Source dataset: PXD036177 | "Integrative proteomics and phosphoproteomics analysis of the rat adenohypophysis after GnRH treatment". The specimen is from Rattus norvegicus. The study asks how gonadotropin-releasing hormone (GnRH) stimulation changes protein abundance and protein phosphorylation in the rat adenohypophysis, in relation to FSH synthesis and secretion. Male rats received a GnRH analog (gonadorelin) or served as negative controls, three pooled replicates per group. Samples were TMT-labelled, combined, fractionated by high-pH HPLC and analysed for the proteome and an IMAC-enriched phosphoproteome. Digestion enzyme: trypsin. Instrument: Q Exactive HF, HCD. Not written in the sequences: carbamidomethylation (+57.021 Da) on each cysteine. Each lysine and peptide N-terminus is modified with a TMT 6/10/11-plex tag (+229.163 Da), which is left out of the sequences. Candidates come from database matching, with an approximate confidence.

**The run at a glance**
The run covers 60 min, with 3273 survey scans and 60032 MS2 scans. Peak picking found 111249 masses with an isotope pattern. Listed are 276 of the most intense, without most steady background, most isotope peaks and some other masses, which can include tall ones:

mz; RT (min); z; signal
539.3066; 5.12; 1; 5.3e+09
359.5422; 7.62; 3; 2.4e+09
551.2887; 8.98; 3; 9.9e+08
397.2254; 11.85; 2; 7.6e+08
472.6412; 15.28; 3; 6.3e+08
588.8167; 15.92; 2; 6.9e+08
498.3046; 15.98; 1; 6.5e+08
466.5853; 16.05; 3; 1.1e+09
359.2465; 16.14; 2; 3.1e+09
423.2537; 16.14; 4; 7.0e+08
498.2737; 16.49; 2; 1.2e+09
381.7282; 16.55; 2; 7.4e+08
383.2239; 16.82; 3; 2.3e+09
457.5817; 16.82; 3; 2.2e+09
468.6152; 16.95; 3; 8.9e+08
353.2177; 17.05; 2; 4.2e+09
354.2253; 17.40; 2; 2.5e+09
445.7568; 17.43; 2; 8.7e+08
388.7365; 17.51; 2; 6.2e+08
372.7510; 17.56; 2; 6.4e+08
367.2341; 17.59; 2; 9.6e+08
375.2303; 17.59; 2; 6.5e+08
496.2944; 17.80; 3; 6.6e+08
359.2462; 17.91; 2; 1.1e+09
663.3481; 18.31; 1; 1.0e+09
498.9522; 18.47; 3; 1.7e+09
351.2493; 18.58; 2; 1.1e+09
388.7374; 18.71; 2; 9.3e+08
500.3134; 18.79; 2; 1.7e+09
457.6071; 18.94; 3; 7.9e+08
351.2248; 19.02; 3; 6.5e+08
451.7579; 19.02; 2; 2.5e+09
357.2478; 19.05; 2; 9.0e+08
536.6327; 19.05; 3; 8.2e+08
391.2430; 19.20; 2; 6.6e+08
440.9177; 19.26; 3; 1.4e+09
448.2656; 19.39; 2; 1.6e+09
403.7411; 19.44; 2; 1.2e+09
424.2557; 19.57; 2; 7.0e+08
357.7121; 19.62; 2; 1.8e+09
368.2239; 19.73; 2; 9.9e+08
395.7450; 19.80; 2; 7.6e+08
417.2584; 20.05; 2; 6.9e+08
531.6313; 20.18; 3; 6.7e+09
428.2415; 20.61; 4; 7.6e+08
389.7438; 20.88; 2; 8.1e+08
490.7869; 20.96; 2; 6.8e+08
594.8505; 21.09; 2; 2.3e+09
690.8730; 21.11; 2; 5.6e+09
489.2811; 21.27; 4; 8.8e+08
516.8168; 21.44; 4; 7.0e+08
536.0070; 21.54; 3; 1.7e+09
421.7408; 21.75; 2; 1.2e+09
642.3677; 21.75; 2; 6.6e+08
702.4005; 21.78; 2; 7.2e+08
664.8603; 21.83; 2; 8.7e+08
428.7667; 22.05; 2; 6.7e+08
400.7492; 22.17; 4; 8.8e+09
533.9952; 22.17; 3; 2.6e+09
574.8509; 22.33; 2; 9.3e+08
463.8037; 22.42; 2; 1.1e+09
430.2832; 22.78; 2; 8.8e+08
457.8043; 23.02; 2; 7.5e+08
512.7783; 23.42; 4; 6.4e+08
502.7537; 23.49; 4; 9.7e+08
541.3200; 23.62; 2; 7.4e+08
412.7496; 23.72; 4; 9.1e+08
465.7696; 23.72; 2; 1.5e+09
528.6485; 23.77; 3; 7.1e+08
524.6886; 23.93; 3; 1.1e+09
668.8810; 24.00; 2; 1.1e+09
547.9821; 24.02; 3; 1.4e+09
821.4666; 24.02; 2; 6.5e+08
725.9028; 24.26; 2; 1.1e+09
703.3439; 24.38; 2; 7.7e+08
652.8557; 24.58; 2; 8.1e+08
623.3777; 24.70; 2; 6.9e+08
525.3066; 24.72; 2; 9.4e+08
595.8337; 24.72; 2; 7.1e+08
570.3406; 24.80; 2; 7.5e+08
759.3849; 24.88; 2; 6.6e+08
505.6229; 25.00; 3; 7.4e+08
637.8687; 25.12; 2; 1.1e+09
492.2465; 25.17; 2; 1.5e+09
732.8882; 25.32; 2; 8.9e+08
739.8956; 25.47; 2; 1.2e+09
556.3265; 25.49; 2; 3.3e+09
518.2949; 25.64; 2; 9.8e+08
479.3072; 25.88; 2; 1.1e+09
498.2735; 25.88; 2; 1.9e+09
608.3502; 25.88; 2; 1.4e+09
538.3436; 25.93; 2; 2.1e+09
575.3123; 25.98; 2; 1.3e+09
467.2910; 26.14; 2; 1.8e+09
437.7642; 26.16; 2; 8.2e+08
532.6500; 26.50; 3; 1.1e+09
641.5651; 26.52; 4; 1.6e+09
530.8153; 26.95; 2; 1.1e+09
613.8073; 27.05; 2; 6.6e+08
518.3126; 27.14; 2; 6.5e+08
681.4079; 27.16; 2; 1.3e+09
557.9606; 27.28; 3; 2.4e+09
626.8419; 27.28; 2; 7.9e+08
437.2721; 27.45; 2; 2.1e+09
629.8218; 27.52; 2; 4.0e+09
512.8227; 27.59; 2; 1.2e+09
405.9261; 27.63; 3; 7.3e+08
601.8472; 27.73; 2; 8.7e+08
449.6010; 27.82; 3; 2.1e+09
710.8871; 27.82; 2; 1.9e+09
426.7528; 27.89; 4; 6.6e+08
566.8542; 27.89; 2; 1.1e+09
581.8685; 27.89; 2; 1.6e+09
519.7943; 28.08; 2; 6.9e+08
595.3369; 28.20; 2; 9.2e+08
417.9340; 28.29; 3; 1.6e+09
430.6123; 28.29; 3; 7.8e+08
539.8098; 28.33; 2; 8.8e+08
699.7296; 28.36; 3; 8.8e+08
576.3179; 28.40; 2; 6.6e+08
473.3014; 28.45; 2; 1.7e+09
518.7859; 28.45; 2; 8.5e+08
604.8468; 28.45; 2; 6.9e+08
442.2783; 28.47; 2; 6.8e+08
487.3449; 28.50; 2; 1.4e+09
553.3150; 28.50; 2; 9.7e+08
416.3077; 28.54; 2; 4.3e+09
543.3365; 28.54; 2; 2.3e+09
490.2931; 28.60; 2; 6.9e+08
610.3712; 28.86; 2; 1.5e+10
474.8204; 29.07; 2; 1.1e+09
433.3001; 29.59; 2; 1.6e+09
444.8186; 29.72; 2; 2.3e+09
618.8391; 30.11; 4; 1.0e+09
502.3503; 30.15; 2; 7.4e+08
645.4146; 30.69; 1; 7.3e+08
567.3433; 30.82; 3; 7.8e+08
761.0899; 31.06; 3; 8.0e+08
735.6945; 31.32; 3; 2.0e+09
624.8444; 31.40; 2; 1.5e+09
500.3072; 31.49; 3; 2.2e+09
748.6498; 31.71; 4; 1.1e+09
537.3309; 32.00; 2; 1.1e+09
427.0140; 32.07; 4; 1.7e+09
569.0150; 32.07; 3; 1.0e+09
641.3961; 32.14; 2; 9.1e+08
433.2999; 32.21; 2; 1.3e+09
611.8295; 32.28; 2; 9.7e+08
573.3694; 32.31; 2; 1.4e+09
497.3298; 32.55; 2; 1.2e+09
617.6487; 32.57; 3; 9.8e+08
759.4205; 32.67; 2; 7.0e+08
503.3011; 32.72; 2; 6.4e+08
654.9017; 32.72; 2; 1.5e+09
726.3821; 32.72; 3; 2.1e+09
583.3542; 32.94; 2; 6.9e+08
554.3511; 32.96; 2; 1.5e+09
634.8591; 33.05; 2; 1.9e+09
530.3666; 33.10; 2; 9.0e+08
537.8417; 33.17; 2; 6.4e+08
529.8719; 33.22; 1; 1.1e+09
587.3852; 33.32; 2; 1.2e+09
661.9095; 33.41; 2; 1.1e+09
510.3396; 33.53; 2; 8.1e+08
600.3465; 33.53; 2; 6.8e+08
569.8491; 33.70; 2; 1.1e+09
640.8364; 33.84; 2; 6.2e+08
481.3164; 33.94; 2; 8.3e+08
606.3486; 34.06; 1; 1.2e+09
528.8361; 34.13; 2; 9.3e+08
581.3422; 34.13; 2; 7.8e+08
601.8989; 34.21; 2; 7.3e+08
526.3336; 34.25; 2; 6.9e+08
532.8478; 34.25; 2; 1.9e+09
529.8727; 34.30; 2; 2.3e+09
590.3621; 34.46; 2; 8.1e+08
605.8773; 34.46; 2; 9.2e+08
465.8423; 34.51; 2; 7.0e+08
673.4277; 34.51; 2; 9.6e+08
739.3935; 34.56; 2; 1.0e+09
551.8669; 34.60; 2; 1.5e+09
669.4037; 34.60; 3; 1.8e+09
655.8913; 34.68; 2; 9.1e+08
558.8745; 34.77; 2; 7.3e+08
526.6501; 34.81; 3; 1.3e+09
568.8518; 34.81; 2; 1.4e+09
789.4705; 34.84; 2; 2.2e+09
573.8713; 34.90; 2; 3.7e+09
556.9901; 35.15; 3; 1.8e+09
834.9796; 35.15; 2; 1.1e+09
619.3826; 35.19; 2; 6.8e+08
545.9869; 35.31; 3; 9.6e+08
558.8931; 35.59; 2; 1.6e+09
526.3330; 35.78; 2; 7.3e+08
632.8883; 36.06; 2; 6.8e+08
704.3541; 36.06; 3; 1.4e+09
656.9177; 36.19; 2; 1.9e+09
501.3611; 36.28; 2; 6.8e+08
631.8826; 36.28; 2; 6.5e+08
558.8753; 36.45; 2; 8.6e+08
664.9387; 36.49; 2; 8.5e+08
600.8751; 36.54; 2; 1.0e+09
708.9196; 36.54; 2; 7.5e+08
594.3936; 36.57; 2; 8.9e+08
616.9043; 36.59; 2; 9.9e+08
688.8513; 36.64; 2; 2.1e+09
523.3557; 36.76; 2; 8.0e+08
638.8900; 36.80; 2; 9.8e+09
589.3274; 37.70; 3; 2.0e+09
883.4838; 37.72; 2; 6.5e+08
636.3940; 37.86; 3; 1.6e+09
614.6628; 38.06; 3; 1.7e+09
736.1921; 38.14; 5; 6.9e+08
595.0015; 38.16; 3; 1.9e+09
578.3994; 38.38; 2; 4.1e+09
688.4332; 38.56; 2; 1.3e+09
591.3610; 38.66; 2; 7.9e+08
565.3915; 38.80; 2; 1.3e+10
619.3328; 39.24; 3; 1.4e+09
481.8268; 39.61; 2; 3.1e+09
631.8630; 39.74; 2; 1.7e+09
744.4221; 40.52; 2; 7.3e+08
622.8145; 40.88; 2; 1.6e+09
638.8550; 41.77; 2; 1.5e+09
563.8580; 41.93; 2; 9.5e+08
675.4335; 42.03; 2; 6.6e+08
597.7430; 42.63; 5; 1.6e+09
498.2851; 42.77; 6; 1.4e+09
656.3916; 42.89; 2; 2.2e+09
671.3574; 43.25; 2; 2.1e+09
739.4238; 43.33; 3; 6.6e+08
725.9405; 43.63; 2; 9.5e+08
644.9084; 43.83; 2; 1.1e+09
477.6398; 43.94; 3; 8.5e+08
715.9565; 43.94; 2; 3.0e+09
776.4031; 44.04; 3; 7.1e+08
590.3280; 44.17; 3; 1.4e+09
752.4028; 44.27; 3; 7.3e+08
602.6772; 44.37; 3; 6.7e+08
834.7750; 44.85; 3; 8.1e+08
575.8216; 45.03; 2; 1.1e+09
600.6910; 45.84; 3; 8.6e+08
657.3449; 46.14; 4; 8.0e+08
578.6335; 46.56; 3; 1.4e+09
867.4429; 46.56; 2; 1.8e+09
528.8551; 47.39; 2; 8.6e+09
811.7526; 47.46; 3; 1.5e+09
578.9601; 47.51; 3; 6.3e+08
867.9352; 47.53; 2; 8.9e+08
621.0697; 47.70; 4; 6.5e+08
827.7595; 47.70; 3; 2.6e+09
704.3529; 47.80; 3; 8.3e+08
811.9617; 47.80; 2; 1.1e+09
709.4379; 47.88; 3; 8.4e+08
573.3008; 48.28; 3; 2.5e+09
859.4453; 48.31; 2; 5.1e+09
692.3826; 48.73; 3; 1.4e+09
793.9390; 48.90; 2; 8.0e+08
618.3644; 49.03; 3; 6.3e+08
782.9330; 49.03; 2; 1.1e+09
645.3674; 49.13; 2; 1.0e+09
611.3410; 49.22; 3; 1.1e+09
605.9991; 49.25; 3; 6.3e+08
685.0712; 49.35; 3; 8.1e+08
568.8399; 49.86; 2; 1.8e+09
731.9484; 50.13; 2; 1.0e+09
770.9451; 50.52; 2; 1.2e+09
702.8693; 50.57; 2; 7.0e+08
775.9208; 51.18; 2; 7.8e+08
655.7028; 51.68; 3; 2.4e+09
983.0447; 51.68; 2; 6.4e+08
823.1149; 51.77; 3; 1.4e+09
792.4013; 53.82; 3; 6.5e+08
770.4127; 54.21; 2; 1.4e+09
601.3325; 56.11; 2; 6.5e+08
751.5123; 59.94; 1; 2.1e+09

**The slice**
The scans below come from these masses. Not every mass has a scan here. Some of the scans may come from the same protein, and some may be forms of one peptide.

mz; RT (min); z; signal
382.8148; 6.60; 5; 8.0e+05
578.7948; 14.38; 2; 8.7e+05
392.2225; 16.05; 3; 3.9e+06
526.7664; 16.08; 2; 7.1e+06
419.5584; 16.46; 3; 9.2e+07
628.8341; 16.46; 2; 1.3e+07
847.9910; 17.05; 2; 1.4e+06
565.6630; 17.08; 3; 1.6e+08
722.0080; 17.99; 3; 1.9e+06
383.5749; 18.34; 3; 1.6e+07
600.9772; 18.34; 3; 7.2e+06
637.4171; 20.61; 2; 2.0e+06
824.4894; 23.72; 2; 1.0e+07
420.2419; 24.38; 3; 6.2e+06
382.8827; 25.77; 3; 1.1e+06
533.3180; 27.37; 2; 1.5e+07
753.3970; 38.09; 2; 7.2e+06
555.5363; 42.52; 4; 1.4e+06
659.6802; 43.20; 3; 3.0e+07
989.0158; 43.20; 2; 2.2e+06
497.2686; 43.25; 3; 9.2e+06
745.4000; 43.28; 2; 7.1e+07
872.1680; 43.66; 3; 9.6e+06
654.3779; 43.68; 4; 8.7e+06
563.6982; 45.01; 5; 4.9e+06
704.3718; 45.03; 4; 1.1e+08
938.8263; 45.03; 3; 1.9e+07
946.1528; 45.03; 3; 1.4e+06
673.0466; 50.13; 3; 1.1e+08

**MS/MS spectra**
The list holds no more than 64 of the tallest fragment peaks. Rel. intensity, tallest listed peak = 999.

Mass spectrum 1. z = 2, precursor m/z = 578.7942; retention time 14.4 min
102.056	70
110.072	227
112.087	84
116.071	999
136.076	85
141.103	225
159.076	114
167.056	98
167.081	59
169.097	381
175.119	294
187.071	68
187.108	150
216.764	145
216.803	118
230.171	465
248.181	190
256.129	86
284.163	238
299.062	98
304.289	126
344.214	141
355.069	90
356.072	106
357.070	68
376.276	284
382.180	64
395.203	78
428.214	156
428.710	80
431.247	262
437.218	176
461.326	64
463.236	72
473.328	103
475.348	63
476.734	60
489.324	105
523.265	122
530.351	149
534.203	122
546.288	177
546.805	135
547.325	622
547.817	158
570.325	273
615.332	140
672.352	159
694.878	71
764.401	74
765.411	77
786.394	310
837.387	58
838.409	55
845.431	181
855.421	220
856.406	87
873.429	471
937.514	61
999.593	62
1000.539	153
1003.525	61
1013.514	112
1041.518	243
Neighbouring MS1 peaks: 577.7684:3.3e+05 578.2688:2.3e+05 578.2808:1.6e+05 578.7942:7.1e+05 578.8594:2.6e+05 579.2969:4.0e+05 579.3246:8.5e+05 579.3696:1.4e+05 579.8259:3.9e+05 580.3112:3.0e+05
First choice: NSPSGNSPAP
Confidence in the match: 0.99
Next best: nothing close
Source protein: Paternally expressed 10 (Peg10, A0ABK0LI09)
Ions assigned: 116.071 -> y1, 169.097 -> y2-H2O, 187.108 -> y2, 230.171 -> cleaved tag, 256.129 -> int. SPA, 284.163 -> y3, 344.214 -> b1, 431.247 -> b2, 615.332 -> b4, 672.352 -> b5, 786.394 -> b6, 845.431 -> a7, 855.421 -> b7-H2O, 856.406 -> b7-NH3, 873.429 -> b7, 1041.518 -> b9

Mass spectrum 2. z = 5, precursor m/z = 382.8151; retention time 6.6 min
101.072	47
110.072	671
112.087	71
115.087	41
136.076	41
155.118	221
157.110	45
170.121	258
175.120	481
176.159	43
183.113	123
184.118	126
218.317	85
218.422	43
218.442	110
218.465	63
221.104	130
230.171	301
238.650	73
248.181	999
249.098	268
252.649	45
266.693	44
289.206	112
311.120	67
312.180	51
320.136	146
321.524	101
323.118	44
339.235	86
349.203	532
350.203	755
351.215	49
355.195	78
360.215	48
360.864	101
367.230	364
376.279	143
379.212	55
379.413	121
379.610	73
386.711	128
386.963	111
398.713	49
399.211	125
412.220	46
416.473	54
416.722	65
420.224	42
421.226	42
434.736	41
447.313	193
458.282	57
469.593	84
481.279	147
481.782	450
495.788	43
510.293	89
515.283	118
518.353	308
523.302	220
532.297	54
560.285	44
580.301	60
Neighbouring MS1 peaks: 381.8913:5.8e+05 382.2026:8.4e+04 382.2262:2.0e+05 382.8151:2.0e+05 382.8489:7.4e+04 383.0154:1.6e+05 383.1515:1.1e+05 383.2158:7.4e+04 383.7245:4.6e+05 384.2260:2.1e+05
First choice: unknown

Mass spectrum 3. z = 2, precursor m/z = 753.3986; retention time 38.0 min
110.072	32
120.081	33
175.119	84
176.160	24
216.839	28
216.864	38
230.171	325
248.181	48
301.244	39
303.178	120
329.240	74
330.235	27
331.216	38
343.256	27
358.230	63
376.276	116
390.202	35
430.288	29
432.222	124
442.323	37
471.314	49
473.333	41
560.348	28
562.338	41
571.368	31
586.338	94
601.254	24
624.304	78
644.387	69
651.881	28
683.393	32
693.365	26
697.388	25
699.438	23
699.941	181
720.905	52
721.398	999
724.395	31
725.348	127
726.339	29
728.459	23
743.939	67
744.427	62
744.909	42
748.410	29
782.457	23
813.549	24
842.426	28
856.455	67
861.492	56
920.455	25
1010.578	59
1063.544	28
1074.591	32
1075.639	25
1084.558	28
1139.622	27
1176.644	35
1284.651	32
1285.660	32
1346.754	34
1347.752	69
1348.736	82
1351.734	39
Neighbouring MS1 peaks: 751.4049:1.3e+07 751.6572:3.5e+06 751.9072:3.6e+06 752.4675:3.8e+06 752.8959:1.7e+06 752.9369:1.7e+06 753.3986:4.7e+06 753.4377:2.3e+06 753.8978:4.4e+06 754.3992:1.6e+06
First choice: QLDM(+15.99)ILDEQR
Confidence in the match: 0.90
Next best: nothing close
Source protein: Protein ERGIC-53 (Lman1, Q62902)
Ions assigned: 175.119 -> y1, 230.171 -> cleaved tag, 303.178 -> y2, 330.235 -> a1, 358.230 -> b1, 432.222 -> y3, 471.314 -> b2, 586.338 -> b3, 721.398 -> p-CH4SO++, 856.455 -> y7-CH4SO, 920.455 -> y7, 1010.578 -> b7-CH4SO, 1139.622 -> b8-CH4SO
Likely interfering peptide: VLSDLGEGEK (2+), giving 376.276 -> y1, 442.323 -> b2, 562.338 -> y3, 644.387 -> b4, 748.410 -> y5, 861.492 -> y6, 1063.544 -> y8

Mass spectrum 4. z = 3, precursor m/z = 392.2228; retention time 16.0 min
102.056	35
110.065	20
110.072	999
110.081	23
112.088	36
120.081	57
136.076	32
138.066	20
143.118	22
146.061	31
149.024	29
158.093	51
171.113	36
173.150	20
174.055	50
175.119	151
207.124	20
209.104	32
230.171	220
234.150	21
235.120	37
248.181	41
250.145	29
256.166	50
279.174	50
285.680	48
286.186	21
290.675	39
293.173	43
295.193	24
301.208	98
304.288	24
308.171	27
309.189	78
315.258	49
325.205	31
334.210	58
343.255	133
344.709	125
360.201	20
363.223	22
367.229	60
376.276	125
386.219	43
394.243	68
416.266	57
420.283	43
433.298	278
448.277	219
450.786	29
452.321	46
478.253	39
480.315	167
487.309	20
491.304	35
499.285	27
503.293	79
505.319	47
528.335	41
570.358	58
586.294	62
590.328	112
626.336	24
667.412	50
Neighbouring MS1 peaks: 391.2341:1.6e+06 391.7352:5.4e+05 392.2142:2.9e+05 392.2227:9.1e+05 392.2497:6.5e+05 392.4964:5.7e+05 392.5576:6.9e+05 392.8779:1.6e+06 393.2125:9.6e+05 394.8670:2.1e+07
First choice: AFHSSAGLR
Confidence in the match: 0.80
Next best: none of these [0.20]
Source protein: Zinc finger protein 672 (Znf672, Q642B2), if the peptide is right
Ions assigned: 110.072 -> imm. H, 112.088 -> imm. R-NH3, 120.081 -> imm. F, 143.118 -> int. GL-CO, 158.093 -> y1-NH3, 171.113 -> int. GL, 175.119 -> y1, 230.171 -> cleaved tag, 293.173 -> b3++, 301.208 -> b1, 386.219 -> p-H2O+++, 416.266 -> y4, 420.283 -> a2, 448.277 -> b2, 503.293 -> y5, 590.328 -> y6

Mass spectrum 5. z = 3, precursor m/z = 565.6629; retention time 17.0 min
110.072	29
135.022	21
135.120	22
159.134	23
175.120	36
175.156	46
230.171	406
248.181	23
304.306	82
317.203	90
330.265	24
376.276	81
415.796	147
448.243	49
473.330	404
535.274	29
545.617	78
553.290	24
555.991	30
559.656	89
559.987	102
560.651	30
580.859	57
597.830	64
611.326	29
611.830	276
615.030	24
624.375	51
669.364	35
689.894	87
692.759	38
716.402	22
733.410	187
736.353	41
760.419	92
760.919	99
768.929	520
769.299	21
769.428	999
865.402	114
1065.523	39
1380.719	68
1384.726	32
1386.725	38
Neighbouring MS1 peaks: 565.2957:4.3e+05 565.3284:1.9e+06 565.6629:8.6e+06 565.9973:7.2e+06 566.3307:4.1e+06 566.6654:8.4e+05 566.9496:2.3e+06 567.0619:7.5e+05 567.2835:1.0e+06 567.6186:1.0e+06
First choice: SMSSNEKPK
Confidence in the match: 0.99
Next best: nothing close
Source protein: Protein ERGIC-53 (Lman1, Q62902)
Ions assigned: 230.171 -> cleaved tag, 317.203 -> b1, 376.276 -> y1, 415.796 -> y3++, 448.243 -> b2, 473.330 -> y2, 535.274 -> b3, 559.656 -> p-H2O+++, 559.987 -> p-NH3+++, 580.859 -> y6++, 611.830 -> b7++, 624.375 -> y7++, 689.894 -> y8++, 736.353 -> b5, 865.402 -> b6

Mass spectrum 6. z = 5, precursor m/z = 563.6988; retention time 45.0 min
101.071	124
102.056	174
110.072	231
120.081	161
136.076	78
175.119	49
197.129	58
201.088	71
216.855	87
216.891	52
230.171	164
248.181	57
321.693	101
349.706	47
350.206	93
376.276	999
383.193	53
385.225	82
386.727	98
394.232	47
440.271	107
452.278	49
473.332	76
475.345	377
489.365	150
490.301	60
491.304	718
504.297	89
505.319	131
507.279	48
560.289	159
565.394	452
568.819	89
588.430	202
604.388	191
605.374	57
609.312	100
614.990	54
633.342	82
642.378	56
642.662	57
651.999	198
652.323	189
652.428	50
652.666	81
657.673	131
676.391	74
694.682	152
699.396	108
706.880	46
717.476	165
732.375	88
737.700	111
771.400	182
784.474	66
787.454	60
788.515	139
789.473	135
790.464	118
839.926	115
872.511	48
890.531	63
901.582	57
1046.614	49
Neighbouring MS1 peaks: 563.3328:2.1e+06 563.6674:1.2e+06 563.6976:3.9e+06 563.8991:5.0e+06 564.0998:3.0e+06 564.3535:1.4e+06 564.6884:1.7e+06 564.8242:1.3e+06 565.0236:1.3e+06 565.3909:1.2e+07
First choice: EKYQEEFEHFQQELDK
Confidence in the match: 0.99
Next best: nothing close
Source protein: Protein ERGIC-53 (Lman1, Q62902)
Ions assigned: 101.071 -> imm. Q, 102.056 -> imm. E, 110.072 -> imm. H, 120.081 -> imm. F, 136.076 -> imm. Y, 230.171 -> cleaved tag, 376.276 -> y1, 440.271 -> b3++, 491.304 -> y2, 504.297 -> b4++, 560.289 -> b9+++, 568.819 -> b5++, 604.388 -> y3, 609.312 -> b10+++, 633.342 -> b6++, 651.999 -> b11+++, 694.682 -> b12+++, 706.880 -> b7++, 737.700 -> b13+++, 771.400 -> b8++, 839.926 -> b9++

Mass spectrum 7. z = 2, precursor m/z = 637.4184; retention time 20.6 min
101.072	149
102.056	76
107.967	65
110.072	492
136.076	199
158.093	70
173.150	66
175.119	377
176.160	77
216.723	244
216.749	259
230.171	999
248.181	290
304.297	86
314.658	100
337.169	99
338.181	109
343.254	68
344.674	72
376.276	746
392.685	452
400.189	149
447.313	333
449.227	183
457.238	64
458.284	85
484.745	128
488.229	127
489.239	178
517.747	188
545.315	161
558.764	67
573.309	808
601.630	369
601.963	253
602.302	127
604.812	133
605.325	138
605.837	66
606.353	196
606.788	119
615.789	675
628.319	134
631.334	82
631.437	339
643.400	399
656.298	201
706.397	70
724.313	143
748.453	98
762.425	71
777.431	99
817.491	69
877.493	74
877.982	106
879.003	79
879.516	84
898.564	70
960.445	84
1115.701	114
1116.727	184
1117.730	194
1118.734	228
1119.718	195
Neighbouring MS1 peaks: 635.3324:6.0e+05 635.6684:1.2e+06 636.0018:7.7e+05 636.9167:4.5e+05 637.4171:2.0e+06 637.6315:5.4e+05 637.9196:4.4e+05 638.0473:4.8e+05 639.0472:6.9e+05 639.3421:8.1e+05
First choice: unassigned

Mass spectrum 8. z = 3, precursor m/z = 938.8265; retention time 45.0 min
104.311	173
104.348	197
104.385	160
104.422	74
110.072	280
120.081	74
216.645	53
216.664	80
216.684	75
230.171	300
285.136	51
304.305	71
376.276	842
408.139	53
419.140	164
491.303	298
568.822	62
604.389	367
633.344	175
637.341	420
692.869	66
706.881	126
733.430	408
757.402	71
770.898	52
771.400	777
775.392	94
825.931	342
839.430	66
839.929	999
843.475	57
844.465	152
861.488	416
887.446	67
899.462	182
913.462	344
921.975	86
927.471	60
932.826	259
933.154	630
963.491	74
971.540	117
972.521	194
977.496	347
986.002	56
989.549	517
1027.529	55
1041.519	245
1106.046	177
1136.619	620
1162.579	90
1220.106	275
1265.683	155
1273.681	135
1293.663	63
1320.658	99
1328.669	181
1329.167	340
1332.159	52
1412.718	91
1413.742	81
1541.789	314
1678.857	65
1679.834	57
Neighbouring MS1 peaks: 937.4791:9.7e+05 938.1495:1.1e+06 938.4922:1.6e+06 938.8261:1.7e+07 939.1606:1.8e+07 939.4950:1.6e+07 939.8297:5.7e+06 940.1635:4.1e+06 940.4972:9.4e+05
Same neutral mass as scan 6, at another charge and at about the same time. The peaks in common include that scan's b5++, b6++, b7++, b8++, b9++, y1, y2 and y3.
First choice: EKYQEEFEHFQQELDK
Confidence in the match: 0.99
Next best: nothing close
Source protein: Protein ERGIC-53 (Lman1, Q62902)
Ions assigned: 110.072 -> imm. H, 120.081 -> imm. F, 230.171 -> cleaved tag, 285.136 -> int. HF, 376.276 -> y1, 491.303 -> y2, 568.822 -> b5++, 604.389 -> y3, 633.344 -> b6++, 637.341 -> y8++, 706.881 -> b7++, 733.430 -> y4, 771.400 -> b8++, 775.392 -> y10++, 839.929 -> b9++, 843.475 -> y5-H2O, 844.465 -> y5-NH3, 861.488 -> y5, 913.462 -> b10++, 932.826 -> p-H2O+++, 933.154 -> p-NH3+++, 971.540 -> y6-H2O, 972.521 -> y6-NH3, 977.496 -> b11++, 989.549 -> y6, 1041.519 -> b12++, 1106.046 -> b13++, 1162.579 -> b14++, 1220.106 -> b15++, 1265.683 -> b6, 1273.681 -> y8, 1541.789 -> b8, 1678.857 -> b9

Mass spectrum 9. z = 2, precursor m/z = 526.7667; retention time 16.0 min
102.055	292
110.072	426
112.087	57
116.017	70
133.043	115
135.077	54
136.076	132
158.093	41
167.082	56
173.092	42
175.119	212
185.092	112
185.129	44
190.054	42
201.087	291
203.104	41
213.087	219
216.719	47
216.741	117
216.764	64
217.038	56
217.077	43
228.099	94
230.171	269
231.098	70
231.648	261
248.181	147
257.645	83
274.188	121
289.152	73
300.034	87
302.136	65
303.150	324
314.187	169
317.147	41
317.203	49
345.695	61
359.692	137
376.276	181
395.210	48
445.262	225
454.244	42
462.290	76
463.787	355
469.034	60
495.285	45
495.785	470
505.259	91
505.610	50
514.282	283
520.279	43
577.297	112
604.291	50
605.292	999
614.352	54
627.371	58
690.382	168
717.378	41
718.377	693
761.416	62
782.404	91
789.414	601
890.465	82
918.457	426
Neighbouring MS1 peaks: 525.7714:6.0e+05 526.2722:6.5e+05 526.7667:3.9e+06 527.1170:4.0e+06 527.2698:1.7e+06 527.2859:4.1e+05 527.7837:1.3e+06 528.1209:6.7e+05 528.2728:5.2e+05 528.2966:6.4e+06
First choice: no confident match

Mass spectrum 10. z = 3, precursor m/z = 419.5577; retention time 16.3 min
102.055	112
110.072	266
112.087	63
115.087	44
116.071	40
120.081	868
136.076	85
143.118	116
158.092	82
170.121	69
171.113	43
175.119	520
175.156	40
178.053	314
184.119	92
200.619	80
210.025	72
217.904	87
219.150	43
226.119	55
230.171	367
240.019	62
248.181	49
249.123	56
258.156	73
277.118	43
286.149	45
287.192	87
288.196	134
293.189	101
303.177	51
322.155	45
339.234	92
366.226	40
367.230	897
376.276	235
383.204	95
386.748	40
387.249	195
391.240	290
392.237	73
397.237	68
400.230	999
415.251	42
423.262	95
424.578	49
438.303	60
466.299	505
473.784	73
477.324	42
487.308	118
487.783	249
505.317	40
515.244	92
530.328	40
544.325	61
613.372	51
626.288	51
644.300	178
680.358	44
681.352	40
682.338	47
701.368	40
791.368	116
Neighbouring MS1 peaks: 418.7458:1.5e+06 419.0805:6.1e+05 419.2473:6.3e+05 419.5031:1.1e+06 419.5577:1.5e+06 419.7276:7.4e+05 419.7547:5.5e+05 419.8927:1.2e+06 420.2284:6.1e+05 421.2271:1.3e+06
First choice: HVFEDPQR
Confidence in the match: 0.99
Next best: nothing close
Source protein: Paternally expressed 10 (Peg10, A0ABK0LI09)
Ions assigned: 102.055 -> imm. E, 110.072 -> imm. H, 112.087 -> imm. R-NH3, 120.081 -> imm. F, 158.092 -> y1-NH3, 175.119 -> y1, 184.119 -> b1++, 200.619 -> y3++, 226.119 -> int. PQ, 230.171 -> cleaved tag, 249.123 -> int. FE-CO, 277.118 -> int. FE, 286.149 -> y2-NH3, 303.177 -> y2, 339.234 -> a1, 367.230 -> b1, 383.204 -> y3-NH3, 400.230 -> y3, 438.303 -> a2, 466.299 -> b2, 613.372 -> b3, 626.288 -> y5-H2O, 644.300 -> y5, 791.368 -> y6

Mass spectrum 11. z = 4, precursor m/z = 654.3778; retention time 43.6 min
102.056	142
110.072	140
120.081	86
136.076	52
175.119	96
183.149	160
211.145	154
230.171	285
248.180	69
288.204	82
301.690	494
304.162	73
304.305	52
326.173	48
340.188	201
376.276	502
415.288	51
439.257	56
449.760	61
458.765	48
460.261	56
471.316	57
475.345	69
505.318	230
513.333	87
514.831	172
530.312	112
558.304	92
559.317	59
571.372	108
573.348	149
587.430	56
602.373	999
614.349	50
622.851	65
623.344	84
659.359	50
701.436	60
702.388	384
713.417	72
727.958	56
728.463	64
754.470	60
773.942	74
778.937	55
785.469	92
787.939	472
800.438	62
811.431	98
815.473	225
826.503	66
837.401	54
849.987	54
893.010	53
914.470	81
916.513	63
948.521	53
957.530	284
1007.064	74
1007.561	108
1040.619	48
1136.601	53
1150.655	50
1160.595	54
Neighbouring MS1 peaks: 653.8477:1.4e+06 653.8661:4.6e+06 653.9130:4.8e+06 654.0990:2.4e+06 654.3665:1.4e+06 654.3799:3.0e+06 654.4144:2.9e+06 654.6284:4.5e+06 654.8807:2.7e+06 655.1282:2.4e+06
First choice: ETIELTEDGKPLEVPEK
Confidence in the match: 0.99
Next best: nothing close
Source protein: Vesicular glutamate transporter 2 (Slc17a6, Q9JI12)
Ions assigned: 102.056 -> imm. E, 183.149 -> int. PL-CO, 211.145 -> int. PL, 230.171 -> cleaved tag, 301.690 -> y3++, 326.173 -> int. EVP, 340.188 -> int. PLE, 376.276 -> y1, 415.288 -> int. GK, 439.257 -> int. PLEV, 460.261 -> b2, 505.318 -> y2, 530.312 -> int. DGK, 573.348 -> b3, 602.373 -> y3, 659.359 -> int. EDGK, 701.436 -> y4, 702.388 -> b4, 727.958 -> y9++, 728.463 -> y9++ isotope, 778.937 -> b10-H2O++, 785.469 -> y10++, 787.939 -> b10++, 815.473 -> b5, 849.987 -> y11++, 893.010 -> b12++, 916.513 -> b6, 948.521 -> b13-H2O++, 957.530 -> b13++, 1007.064 -> b14++, 1007.561 -> b14++ isotope, 1040.619 -> y7, 1160.595 -> b8

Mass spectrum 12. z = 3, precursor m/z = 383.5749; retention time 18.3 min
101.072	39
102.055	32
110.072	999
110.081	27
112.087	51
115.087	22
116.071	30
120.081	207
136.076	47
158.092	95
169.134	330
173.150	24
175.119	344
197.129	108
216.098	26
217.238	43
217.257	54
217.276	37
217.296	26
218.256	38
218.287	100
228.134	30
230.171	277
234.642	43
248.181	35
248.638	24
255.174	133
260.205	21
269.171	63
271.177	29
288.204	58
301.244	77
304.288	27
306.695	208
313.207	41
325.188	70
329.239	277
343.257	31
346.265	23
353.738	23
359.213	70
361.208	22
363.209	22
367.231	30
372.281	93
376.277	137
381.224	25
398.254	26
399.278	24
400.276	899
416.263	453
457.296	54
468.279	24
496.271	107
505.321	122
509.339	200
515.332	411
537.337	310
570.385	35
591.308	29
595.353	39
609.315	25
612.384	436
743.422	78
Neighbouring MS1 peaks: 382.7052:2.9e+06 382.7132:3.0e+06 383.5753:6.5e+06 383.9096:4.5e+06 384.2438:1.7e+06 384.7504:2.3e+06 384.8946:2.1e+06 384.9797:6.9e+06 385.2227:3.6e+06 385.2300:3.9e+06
First choice: VAHPVQLR
Confidence in the match: 0.99
Next best: nothing close
Source protein: Kinesin-like protein KIF1B (Kif1b, O88658)
Ions assigned: 101.072 -> imm. Q, 110.072 -> imm. H, 112.087 -> imm. R-NH3, 158.092 -> y1-NH3, 169.134 -> int. PV-CO, 175.119 -> y1, 197.129 -> int. PV, 228.134 -> int. VQ, 230.171 -> cleaved tag, 269.171 -> b3++, 271.177 -> y2-NH3, 288.204 -> y2, 301.244 -> a1, 306.695 -> y5++, 325.188 -> int. PVQ, 329.239 -> b1, 367.231 -> b5++, 372.281 -> a2, 398.254 -> y3-H2O, 400.276 -> b2, 416.263 -> y3, 509.339 -> a3, 515.332 -> y4, 537.337 -> b3, 595.353 -> y5-NH3, 612.384 -> y5

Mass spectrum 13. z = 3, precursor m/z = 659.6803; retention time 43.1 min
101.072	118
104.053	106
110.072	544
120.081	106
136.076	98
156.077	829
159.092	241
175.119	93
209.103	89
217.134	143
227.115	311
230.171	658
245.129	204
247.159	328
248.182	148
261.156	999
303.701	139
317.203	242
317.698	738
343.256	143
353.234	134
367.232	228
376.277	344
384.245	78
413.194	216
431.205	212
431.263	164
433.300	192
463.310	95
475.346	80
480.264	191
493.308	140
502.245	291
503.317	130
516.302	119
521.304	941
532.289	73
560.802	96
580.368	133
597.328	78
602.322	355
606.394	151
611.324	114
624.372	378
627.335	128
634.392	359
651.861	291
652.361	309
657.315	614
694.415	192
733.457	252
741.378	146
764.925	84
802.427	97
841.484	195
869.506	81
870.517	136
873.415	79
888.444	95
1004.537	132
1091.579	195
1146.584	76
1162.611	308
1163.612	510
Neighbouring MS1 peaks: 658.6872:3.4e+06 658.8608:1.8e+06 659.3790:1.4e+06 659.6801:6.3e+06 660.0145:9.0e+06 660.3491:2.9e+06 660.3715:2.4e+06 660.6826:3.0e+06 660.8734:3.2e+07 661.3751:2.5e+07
First choice: GPHLVQSDGTVPFWAH
Confidence in the match: 0.99
Next best: nothing close
Source protein: Protein ERGIC-53 (Lman1, Q62902)
Ions assigned: 101.072 -> imm. Q, 110.072 -> imm. H, 120.081 -> imm. F, 156.077 -> y1, 159.092 -> imm. W, 209.103 -> y2-H2O, 217.134 -> int. PF-CO, 227.115 -> y2, 230.171 -> cleaved tag, 245.129 -> int. PF, 261.156 -> b3++, 317.698 -> b4++, 367.232 -> b5++, 384.245 -> b2, 413.194 -> y3, 431.263 -> b6++, 493.308 -> a3, 502.245 -> int. PFWA, 521.304 -> b3, 532.289 -> b8++, 560.802 -> b9++, 602.322 -> b10-H2O++, 606.394 -> a4, 611.324 -> b10++, 634.392 -> b4, 651.861 -> b11-H2O++, 652.361 -> b11-H2O++ isotope, 657.315 -> y5, 733.457 -> b5

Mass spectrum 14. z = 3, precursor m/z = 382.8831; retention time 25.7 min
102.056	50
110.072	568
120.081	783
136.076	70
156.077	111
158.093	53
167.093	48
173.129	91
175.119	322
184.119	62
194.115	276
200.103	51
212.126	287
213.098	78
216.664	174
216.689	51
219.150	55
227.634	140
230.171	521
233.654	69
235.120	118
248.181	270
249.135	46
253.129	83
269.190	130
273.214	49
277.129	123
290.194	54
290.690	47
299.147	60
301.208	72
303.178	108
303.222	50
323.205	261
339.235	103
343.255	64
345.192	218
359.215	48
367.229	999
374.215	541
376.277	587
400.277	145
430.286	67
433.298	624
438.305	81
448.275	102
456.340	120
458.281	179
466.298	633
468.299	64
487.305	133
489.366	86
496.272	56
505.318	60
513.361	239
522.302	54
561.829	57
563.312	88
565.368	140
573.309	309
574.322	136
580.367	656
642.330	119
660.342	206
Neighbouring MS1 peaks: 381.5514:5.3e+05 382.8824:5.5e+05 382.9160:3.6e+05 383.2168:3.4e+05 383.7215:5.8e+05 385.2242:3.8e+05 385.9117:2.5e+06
First choice: DIDSLAQR
Confidence in the match: 0.99
Next best: nothing close
Source protein: Protein ERGIC-53 (Lman1, Q62902)
Ions assigned: 158.093 -> y1-NH3, 175.119 -> y1, 230.171 -> cleaved tag, 303.178 -> y2, 374.215 -> y3, 430.286 -> a2, 458.281 -> b2, 487.305 -> y4, 573.309 -> b3, 642.330 -> b4-H2O, 660.342 -> b4

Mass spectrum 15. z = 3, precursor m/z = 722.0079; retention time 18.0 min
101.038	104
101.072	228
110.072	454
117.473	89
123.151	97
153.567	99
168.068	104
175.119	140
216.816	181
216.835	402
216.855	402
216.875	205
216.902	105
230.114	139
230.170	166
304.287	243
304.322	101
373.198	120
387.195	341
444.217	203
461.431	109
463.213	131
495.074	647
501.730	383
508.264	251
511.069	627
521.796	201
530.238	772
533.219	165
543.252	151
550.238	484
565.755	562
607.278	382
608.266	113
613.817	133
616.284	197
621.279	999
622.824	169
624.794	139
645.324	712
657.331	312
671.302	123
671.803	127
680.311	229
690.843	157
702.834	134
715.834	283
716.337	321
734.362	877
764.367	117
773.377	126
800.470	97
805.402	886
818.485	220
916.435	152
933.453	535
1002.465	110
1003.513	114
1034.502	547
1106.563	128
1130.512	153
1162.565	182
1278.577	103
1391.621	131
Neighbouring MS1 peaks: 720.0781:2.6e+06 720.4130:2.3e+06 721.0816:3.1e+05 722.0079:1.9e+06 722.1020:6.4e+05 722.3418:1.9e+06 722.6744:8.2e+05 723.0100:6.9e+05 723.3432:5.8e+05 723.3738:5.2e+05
First choice: YDHQNDGATQALASCQR
Confidence in the match: 0.99
Next best: nothing close
Source protein: Protein ERGIC-53 (Lman1, Q62902)
Ions assigned: 101.072 -> imm. Q, 110.072 -> imm. H, 175.119 -> y1, 230.114 -> int. TQ, 230.170 -> cleaved tag, 387.195 -> b4++, 444.217 -> b5++, 463.213 -> y3, 501.730 -> b6++, 508.264 -> b2, 530.238 -> b7++, 533.219 -> y4-NH3, 550.238 -> y4, 565.755 -> b8++, 607.278 -> b9-H2O++, 616.284 -> b9++, 621.279 -> y5, 645.324 -> b3, 671.302 -> b10-H2O++, 671.803 -> b10-NH3++, 680.311 -> b10++, 715.834 -> b11++, 716.337 -> p-NH3+++, 734.362 -> y6, 773.377 -> b4, 805.402 -> y7, 916.435 -> y8-NH3, 933.453 -> y8, 1002.465 -> b6, 1034.502 -> y9, 1130.512 -> b8, 1162.565 -> y11, 1391.621 -> y13

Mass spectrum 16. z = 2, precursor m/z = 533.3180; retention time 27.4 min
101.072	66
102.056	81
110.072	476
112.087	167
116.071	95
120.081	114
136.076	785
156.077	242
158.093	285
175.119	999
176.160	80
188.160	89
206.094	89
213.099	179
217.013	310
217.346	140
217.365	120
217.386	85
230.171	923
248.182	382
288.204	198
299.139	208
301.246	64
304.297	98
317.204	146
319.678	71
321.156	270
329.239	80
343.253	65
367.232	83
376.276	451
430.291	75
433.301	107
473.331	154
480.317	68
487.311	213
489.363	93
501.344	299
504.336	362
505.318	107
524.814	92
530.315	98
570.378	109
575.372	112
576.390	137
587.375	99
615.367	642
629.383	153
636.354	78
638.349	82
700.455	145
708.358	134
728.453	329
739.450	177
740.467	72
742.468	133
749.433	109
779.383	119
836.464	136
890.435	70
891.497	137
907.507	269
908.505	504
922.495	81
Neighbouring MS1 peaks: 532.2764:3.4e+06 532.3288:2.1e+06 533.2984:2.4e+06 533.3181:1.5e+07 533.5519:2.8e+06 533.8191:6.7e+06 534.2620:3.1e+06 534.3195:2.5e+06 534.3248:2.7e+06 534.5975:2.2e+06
First choice: SLGQIYR
Confidence in the match: 0.80
Next best: SLGQLYR [0.15]
Source protein: Vesicular glutamate transporter 2 (Slc17a6, Q9JI12)
Ions assigned (first sequence): 101.072 -> imm. Q, 112.087 -> imm. R-NH3, 136.076 -> imm. Y, 158.093 -> y1-NH3, 175.119 -> y1, 230.171 -> cleaved tag, 317.204 -> b1, 321.156 -> y2-NH3, 430.291 -> b2, 487.311 -> b3, 587.375 -> a4, 615.367 -> b4, 636.354 -> y5, 700.455 -> a5, 728.453 -> b5, 749.433 -> y6
Likely interfering peptide: HVGDLGNVAAGK (3+), giving 376.276 -> y1, 433.301 -> y2, 504.336 -> y3, 575.372 -> y4, 638.349 -> b4, 922.495 -> b7

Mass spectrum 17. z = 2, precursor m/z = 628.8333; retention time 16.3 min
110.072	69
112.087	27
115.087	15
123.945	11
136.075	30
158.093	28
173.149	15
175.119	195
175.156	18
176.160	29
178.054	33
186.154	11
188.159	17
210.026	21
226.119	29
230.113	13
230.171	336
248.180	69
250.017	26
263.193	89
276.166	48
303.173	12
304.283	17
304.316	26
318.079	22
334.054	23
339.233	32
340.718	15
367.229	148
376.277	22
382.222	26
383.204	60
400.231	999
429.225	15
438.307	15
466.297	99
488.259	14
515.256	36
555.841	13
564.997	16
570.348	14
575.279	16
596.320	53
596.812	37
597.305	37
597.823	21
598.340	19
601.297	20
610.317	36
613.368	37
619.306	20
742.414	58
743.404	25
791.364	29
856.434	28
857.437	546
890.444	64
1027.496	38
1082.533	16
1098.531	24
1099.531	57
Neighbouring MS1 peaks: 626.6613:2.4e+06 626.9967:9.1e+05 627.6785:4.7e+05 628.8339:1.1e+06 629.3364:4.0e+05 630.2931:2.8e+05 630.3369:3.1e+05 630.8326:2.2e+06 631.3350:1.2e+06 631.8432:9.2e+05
Same neutral mass as scan 10, in a different charge state and at about the same time. The peaks in common include that scan's b1, b2, b3, y1, y2, y3 and y6.
First choice: HVFEDPQR
Confidence in the match: 0.99
Next best: nothing close
Source protein: Paternally expressed 10 (Peg10, A0ABK0LI09)
Ions assigned: 110.072 -> imm. H, 112.087 -> imm. R-NH3, 158.093 -> y1-NH3, 175.119 -> y1, 226.119 -> int. PQ, 230.171 -> cleaved tag, 303.173 -> y2, 339.233 -> a1, 367.229 -> b1, 382.222 -> y3-H2O, 383.204 -> y3-NH3, 400.231 -> y3, 429.225 -> b5++, 438.307 -> a2, 466.297 -> b2, 515.256 -> y4, 613.368 -> b3, 742.414 -> b4, 791.364 -> y6, 857.437 -> b5, 890.444 -> y7, 1082.533 -> b7

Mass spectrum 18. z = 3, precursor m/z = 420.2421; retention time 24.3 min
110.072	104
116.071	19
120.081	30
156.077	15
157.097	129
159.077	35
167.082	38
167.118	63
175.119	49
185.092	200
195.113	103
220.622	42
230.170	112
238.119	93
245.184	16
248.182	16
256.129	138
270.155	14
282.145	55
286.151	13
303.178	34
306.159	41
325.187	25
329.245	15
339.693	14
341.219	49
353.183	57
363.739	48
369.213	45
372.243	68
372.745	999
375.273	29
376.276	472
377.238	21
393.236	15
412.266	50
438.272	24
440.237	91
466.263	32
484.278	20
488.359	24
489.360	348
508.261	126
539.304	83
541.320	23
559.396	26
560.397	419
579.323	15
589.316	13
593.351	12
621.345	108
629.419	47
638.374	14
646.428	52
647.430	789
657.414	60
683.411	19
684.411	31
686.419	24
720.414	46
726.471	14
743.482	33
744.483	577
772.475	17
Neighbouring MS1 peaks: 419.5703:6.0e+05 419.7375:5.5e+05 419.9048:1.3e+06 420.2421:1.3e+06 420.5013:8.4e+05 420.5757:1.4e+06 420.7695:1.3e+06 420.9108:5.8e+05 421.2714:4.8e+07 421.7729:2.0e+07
First choice: YDLVVHQR
Confidence in the match: 0.90
Next best: nothing close
Source protein: Zinc finger protein 672 (Znf672, Q642B2)
Ions assigned: 110.072 -> imm. H, 175.119 -> y1, 220.622 -> y3++, 230.170 -> cleaved tag, 270.155 -> y4++, 286.151 -> y2-NH3, 303.178 -> y2, 393.236 -> b1, 440.237 -> y3, 508.261 -> b2, 539.304 -> y4, 593.351 -> a3, 621.345 -> b3, 638.374 -> y5, 720.414 -> b4

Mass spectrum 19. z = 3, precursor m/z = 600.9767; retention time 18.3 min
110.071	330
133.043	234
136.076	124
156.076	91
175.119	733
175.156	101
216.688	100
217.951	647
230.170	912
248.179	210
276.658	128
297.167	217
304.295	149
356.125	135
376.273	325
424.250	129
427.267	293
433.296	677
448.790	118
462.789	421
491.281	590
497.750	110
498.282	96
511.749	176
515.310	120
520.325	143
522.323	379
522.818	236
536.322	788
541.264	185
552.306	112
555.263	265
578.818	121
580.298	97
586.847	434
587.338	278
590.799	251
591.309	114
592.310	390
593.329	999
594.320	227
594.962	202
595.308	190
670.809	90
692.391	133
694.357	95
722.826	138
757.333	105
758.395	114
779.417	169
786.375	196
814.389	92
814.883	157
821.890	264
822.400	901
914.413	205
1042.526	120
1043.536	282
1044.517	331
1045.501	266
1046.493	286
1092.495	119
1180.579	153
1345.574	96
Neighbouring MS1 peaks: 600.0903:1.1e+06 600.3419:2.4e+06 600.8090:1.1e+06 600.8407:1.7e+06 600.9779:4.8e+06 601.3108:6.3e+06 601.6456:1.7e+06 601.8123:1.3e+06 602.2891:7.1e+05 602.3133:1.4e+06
First choice: ERPYSCSVCGK
Confidence in the match: 0.99
Next best: nothing close
Source protein: Zinc finger protein 672 (Znf672, Q642B2)
Ions assigned: 133.043 -> imm. C(cam), 136.076 -> imm. Y, 230.170 -> cleaved tag, 297.167 -> y3++, 376.273 -> y1, 433.296 -> y2, 498.282 -> b2-NH3, 511.749 -> b6++, 515.310 -> b2, 555.263 -> b7++, 593.329 -> y3, 594.962 -> p-H2O+++, 595.308 -> p-NH3+++, 692.391 -> y4, 758.395 -> b4-NH3, 779.417 -> y5, 1092.495 -> b7-NH3

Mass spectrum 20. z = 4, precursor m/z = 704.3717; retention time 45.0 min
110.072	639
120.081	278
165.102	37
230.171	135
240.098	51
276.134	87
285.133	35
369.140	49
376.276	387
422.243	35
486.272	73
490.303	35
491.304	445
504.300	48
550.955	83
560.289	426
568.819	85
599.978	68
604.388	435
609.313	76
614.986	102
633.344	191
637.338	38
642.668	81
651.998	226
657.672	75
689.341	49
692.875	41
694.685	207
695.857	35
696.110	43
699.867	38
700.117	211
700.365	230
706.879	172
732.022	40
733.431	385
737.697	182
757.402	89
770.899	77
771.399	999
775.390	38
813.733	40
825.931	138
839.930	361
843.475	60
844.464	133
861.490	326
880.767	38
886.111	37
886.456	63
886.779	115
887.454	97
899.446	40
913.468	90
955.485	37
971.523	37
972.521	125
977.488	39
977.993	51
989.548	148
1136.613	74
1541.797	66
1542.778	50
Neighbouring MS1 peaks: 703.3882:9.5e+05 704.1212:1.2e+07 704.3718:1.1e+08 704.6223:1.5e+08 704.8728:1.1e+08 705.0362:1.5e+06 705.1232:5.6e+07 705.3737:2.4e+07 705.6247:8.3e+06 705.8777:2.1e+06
Same neutral mass as scan 8, at another charge and at about the same time. Recurring here: that scan's y1, y2, y3, y4, y5, y6, y8++ and y10++.
First choice: EKYQEEFEHFQQELDK
Confidence in the match: 0.99
Next best: nothing close
Source protein: Protein ERGIC-53 (Lman1, Q62902)
Ions assigned: 110.072 -> imm. H, 120.081 -> imm. F, 230.171 -> cleaved tag, 276.134 -> int. FQ, 285.133 -> int. HF, 376.276 -> y1, 422.243 -> y5-H2O++, 486.272 -> y6-H2O++, 491.304 -> y2, 504.300 -> b4++, 560.289 -> b9+++, 568.819 -> b5++, 604.388 -> y3, 609.313 -> b10+++, 633.344 -> b6++, 637.338 -> y8++, 651.998 -> b11+++, 694.685 -> b12+++, 699.867 -> p-H2O++++, 700.117 -> p-NH3++++, 700.365 -> p-NH3++++ isotope, 706.879 -> b7++, 733.431 -> y4, 737.697 -> b13+++, 771.399 -> b8++, 775.390 -> y10++, 813.733 -> b15+++, 839.930 -> b9++, 843.475 -> y5-H2O, 844.464 -> y5-NH3, 861.490 -> y5, 913.468 -> b10++, 972.521 -> y6-NH3, 977.488 -> b11++, 977.993 -> b11++ isotope, 989.548 -> y6, 1541.797 -> b8

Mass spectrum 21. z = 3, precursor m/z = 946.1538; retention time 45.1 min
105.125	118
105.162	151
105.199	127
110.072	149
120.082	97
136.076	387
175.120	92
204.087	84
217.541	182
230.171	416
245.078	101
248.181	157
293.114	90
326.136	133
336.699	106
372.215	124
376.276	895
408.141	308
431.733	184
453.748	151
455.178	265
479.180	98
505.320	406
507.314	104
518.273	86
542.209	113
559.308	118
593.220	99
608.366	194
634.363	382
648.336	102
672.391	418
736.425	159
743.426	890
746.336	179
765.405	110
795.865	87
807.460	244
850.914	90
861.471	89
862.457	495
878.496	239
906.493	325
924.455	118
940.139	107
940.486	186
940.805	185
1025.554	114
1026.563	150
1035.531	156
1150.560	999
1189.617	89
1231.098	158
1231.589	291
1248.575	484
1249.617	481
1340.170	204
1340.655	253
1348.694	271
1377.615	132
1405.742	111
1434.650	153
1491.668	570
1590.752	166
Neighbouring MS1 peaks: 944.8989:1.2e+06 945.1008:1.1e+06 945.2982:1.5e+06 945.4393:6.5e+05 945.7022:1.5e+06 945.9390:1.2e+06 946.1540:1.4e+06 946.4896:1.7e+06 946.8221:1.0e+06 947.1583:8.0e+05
First choice: no peptide assigned

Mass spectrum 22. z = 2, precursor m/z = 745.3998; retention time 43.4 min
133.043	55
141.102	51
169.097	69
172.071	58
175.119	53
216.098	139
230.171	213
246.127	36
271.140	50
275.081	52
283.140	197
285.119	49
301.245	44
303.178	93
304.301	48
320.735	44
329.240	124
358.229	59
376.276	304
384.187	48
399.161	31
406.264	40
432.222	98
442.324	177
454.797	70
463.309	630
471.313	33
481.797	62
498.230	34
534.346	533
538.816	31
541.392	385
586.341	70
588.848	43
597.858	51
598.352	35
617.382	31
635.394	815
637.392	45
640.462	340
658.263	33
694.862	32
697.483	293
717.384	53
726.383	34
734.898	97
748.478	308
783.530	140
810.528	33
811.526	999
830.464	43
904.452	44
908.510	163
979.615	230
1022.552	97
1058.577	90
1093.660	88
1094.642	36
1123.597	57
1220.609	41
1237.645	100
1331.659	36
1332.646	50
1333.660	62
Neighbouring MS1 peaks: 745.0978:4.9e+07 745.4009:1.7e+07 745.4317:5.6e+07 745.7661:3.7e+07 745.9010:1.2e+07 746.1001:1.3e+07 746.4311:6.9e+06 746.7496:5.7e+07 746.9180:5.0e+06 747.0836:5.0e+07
Compared with scan 3, the neutral mass is about 16.00 Da lighter. Recurring here: scan 3's b1, b2, b3, y1, y2 and y3. Moved by the same mass: that scan's y7 to 904.452.
First choice: QLDMILDEQR
Confidence in the match: 0.90
Next best: nothing close
Source protein: Protein ERGIC-53 (Lman1, Q62902)
Ions assigned: 175.119 -> y1, 230.171 -> cleaved tag, 303.178 -> y2, 358.229 -> b1, 432.222 -> y3, 471.313 -> b2, 586.341 -> b3, 717.384 -> b4, 830.464 -> b5, 904.452 -> y7, 1058.577 -> b7

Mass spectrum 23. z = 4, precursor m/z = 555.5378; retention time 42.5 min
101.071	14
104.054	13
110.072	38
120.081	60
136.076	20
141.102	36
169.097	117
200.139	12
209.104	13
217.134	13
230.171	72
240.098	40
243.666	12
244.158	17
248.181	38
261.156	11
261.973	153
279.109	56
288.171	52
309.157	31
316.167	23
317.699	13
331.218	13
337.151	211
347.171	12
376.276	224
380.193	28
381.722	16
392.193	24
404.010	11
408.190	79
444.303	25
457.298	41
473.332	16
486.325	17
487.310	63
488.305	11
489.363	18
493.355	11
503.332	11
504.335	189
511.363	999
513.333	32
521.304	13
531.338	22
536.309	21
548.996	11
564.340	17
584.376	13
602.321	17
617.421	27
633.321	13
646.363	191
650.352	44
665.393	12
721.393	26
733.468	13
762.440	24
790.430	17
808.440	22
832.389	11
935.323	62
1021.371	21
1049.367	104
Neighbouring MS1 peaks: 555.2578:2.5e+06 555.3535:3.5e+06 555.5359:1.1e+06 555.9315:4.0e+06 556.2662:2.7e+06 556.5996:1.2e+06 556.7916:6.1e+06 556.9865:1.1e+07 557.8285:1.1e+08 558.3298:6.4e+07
First choice: no peptide assigned

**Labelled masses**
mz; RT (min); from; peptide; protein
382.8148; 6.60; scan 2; unlabelled; -
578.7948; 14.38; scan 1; NSPSGNSPAP; Peg10
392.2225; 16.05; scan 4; AFHSSAGLR (uncertain); Znf672, if the peptide is right
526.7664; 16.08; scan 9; unlabelled; -
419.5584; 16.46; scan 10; HVFEDPQR; Peg10
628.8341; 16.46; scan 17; HVFEDPQR; Peg10
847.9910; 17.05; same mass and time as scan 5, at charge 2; SMSSNEKPK; Lman1
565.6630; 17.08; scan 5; SMSSNEKPK; Lman1
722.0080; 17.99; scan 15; YDHQNDGATQALASCQR; Lman1
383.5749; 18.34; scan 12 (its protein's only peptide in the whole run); VAHPVQLR; Kif1b (rests on one peptide)
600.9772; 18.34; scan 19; ERPYSCSVCGK; Znf672
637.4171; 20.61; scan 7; unlabelled; -
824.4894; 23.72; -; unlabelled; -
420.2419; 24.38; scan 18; YDLVVHQR; Znf672
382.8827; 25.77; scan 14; DIDSLAQR; Lman1
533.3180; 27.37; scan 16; SLGQIYR (I or L uncertain); Slc17a6
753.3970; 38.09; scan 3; QLDM(+15.99)ILDEQR; Lman1
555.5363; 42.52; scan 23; unlabelled; -
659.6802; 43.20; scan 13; GPHLVQSDGTVPFWAH; Lman1
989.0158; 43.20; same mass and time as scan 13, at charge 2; GPHLVQSDGTVPFWAH; Lman1
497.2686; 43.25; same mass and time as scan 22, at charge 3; QLDMILDEQR; Lman1
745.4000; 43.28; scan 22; QLDMILDEQR; Lman1
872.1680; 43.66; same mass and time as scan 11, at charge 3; ETIELTEDGKPLEVPEK; Slc17a6
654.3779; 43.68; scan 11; ETIELTEDGKPLEVPEK; Slc17a6
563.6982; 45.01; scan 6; EKYQEEFEHFQQELDK; Lman1
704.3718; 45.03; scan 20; EKYQEEFEHFQQELDK; Lman1
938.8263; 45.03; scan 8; EKYQEEFEHFQQELDK; Lman1
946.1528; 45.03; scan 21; unlabelled; -
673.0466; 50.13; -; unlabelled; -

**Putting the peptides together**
- Scans 1, 10 and 17: 2 peptides of Paternally expressed 10 (Peg10, A0ABK0LI09). These scans cover residues 199-206 and 398-407 of its 408 residues.
- Scans 3, 5, 6, 8, 13, 14, 15, 20 and 22: 6 peptides of Protein ERGIC-53 (Lman1, Q62902). These scans cover residues 62-77, 184-200, 295-310, 359-368 and 456-472 of its 517 residues.
- Scans 11 and 16: 2 peptides of Vesicular glutamate transporter 2 (Slc17a6, Q9JI12). These scans cover residues 23-29 and 39-55 of its 582 residues.
- Scans 18 and 19: 2 peptides of Zinc finger protein 672 (Znf672, Q642B2). These scans cover residues 12-22 and 299-306 of its 468 residues. Scan 4 may belong here too.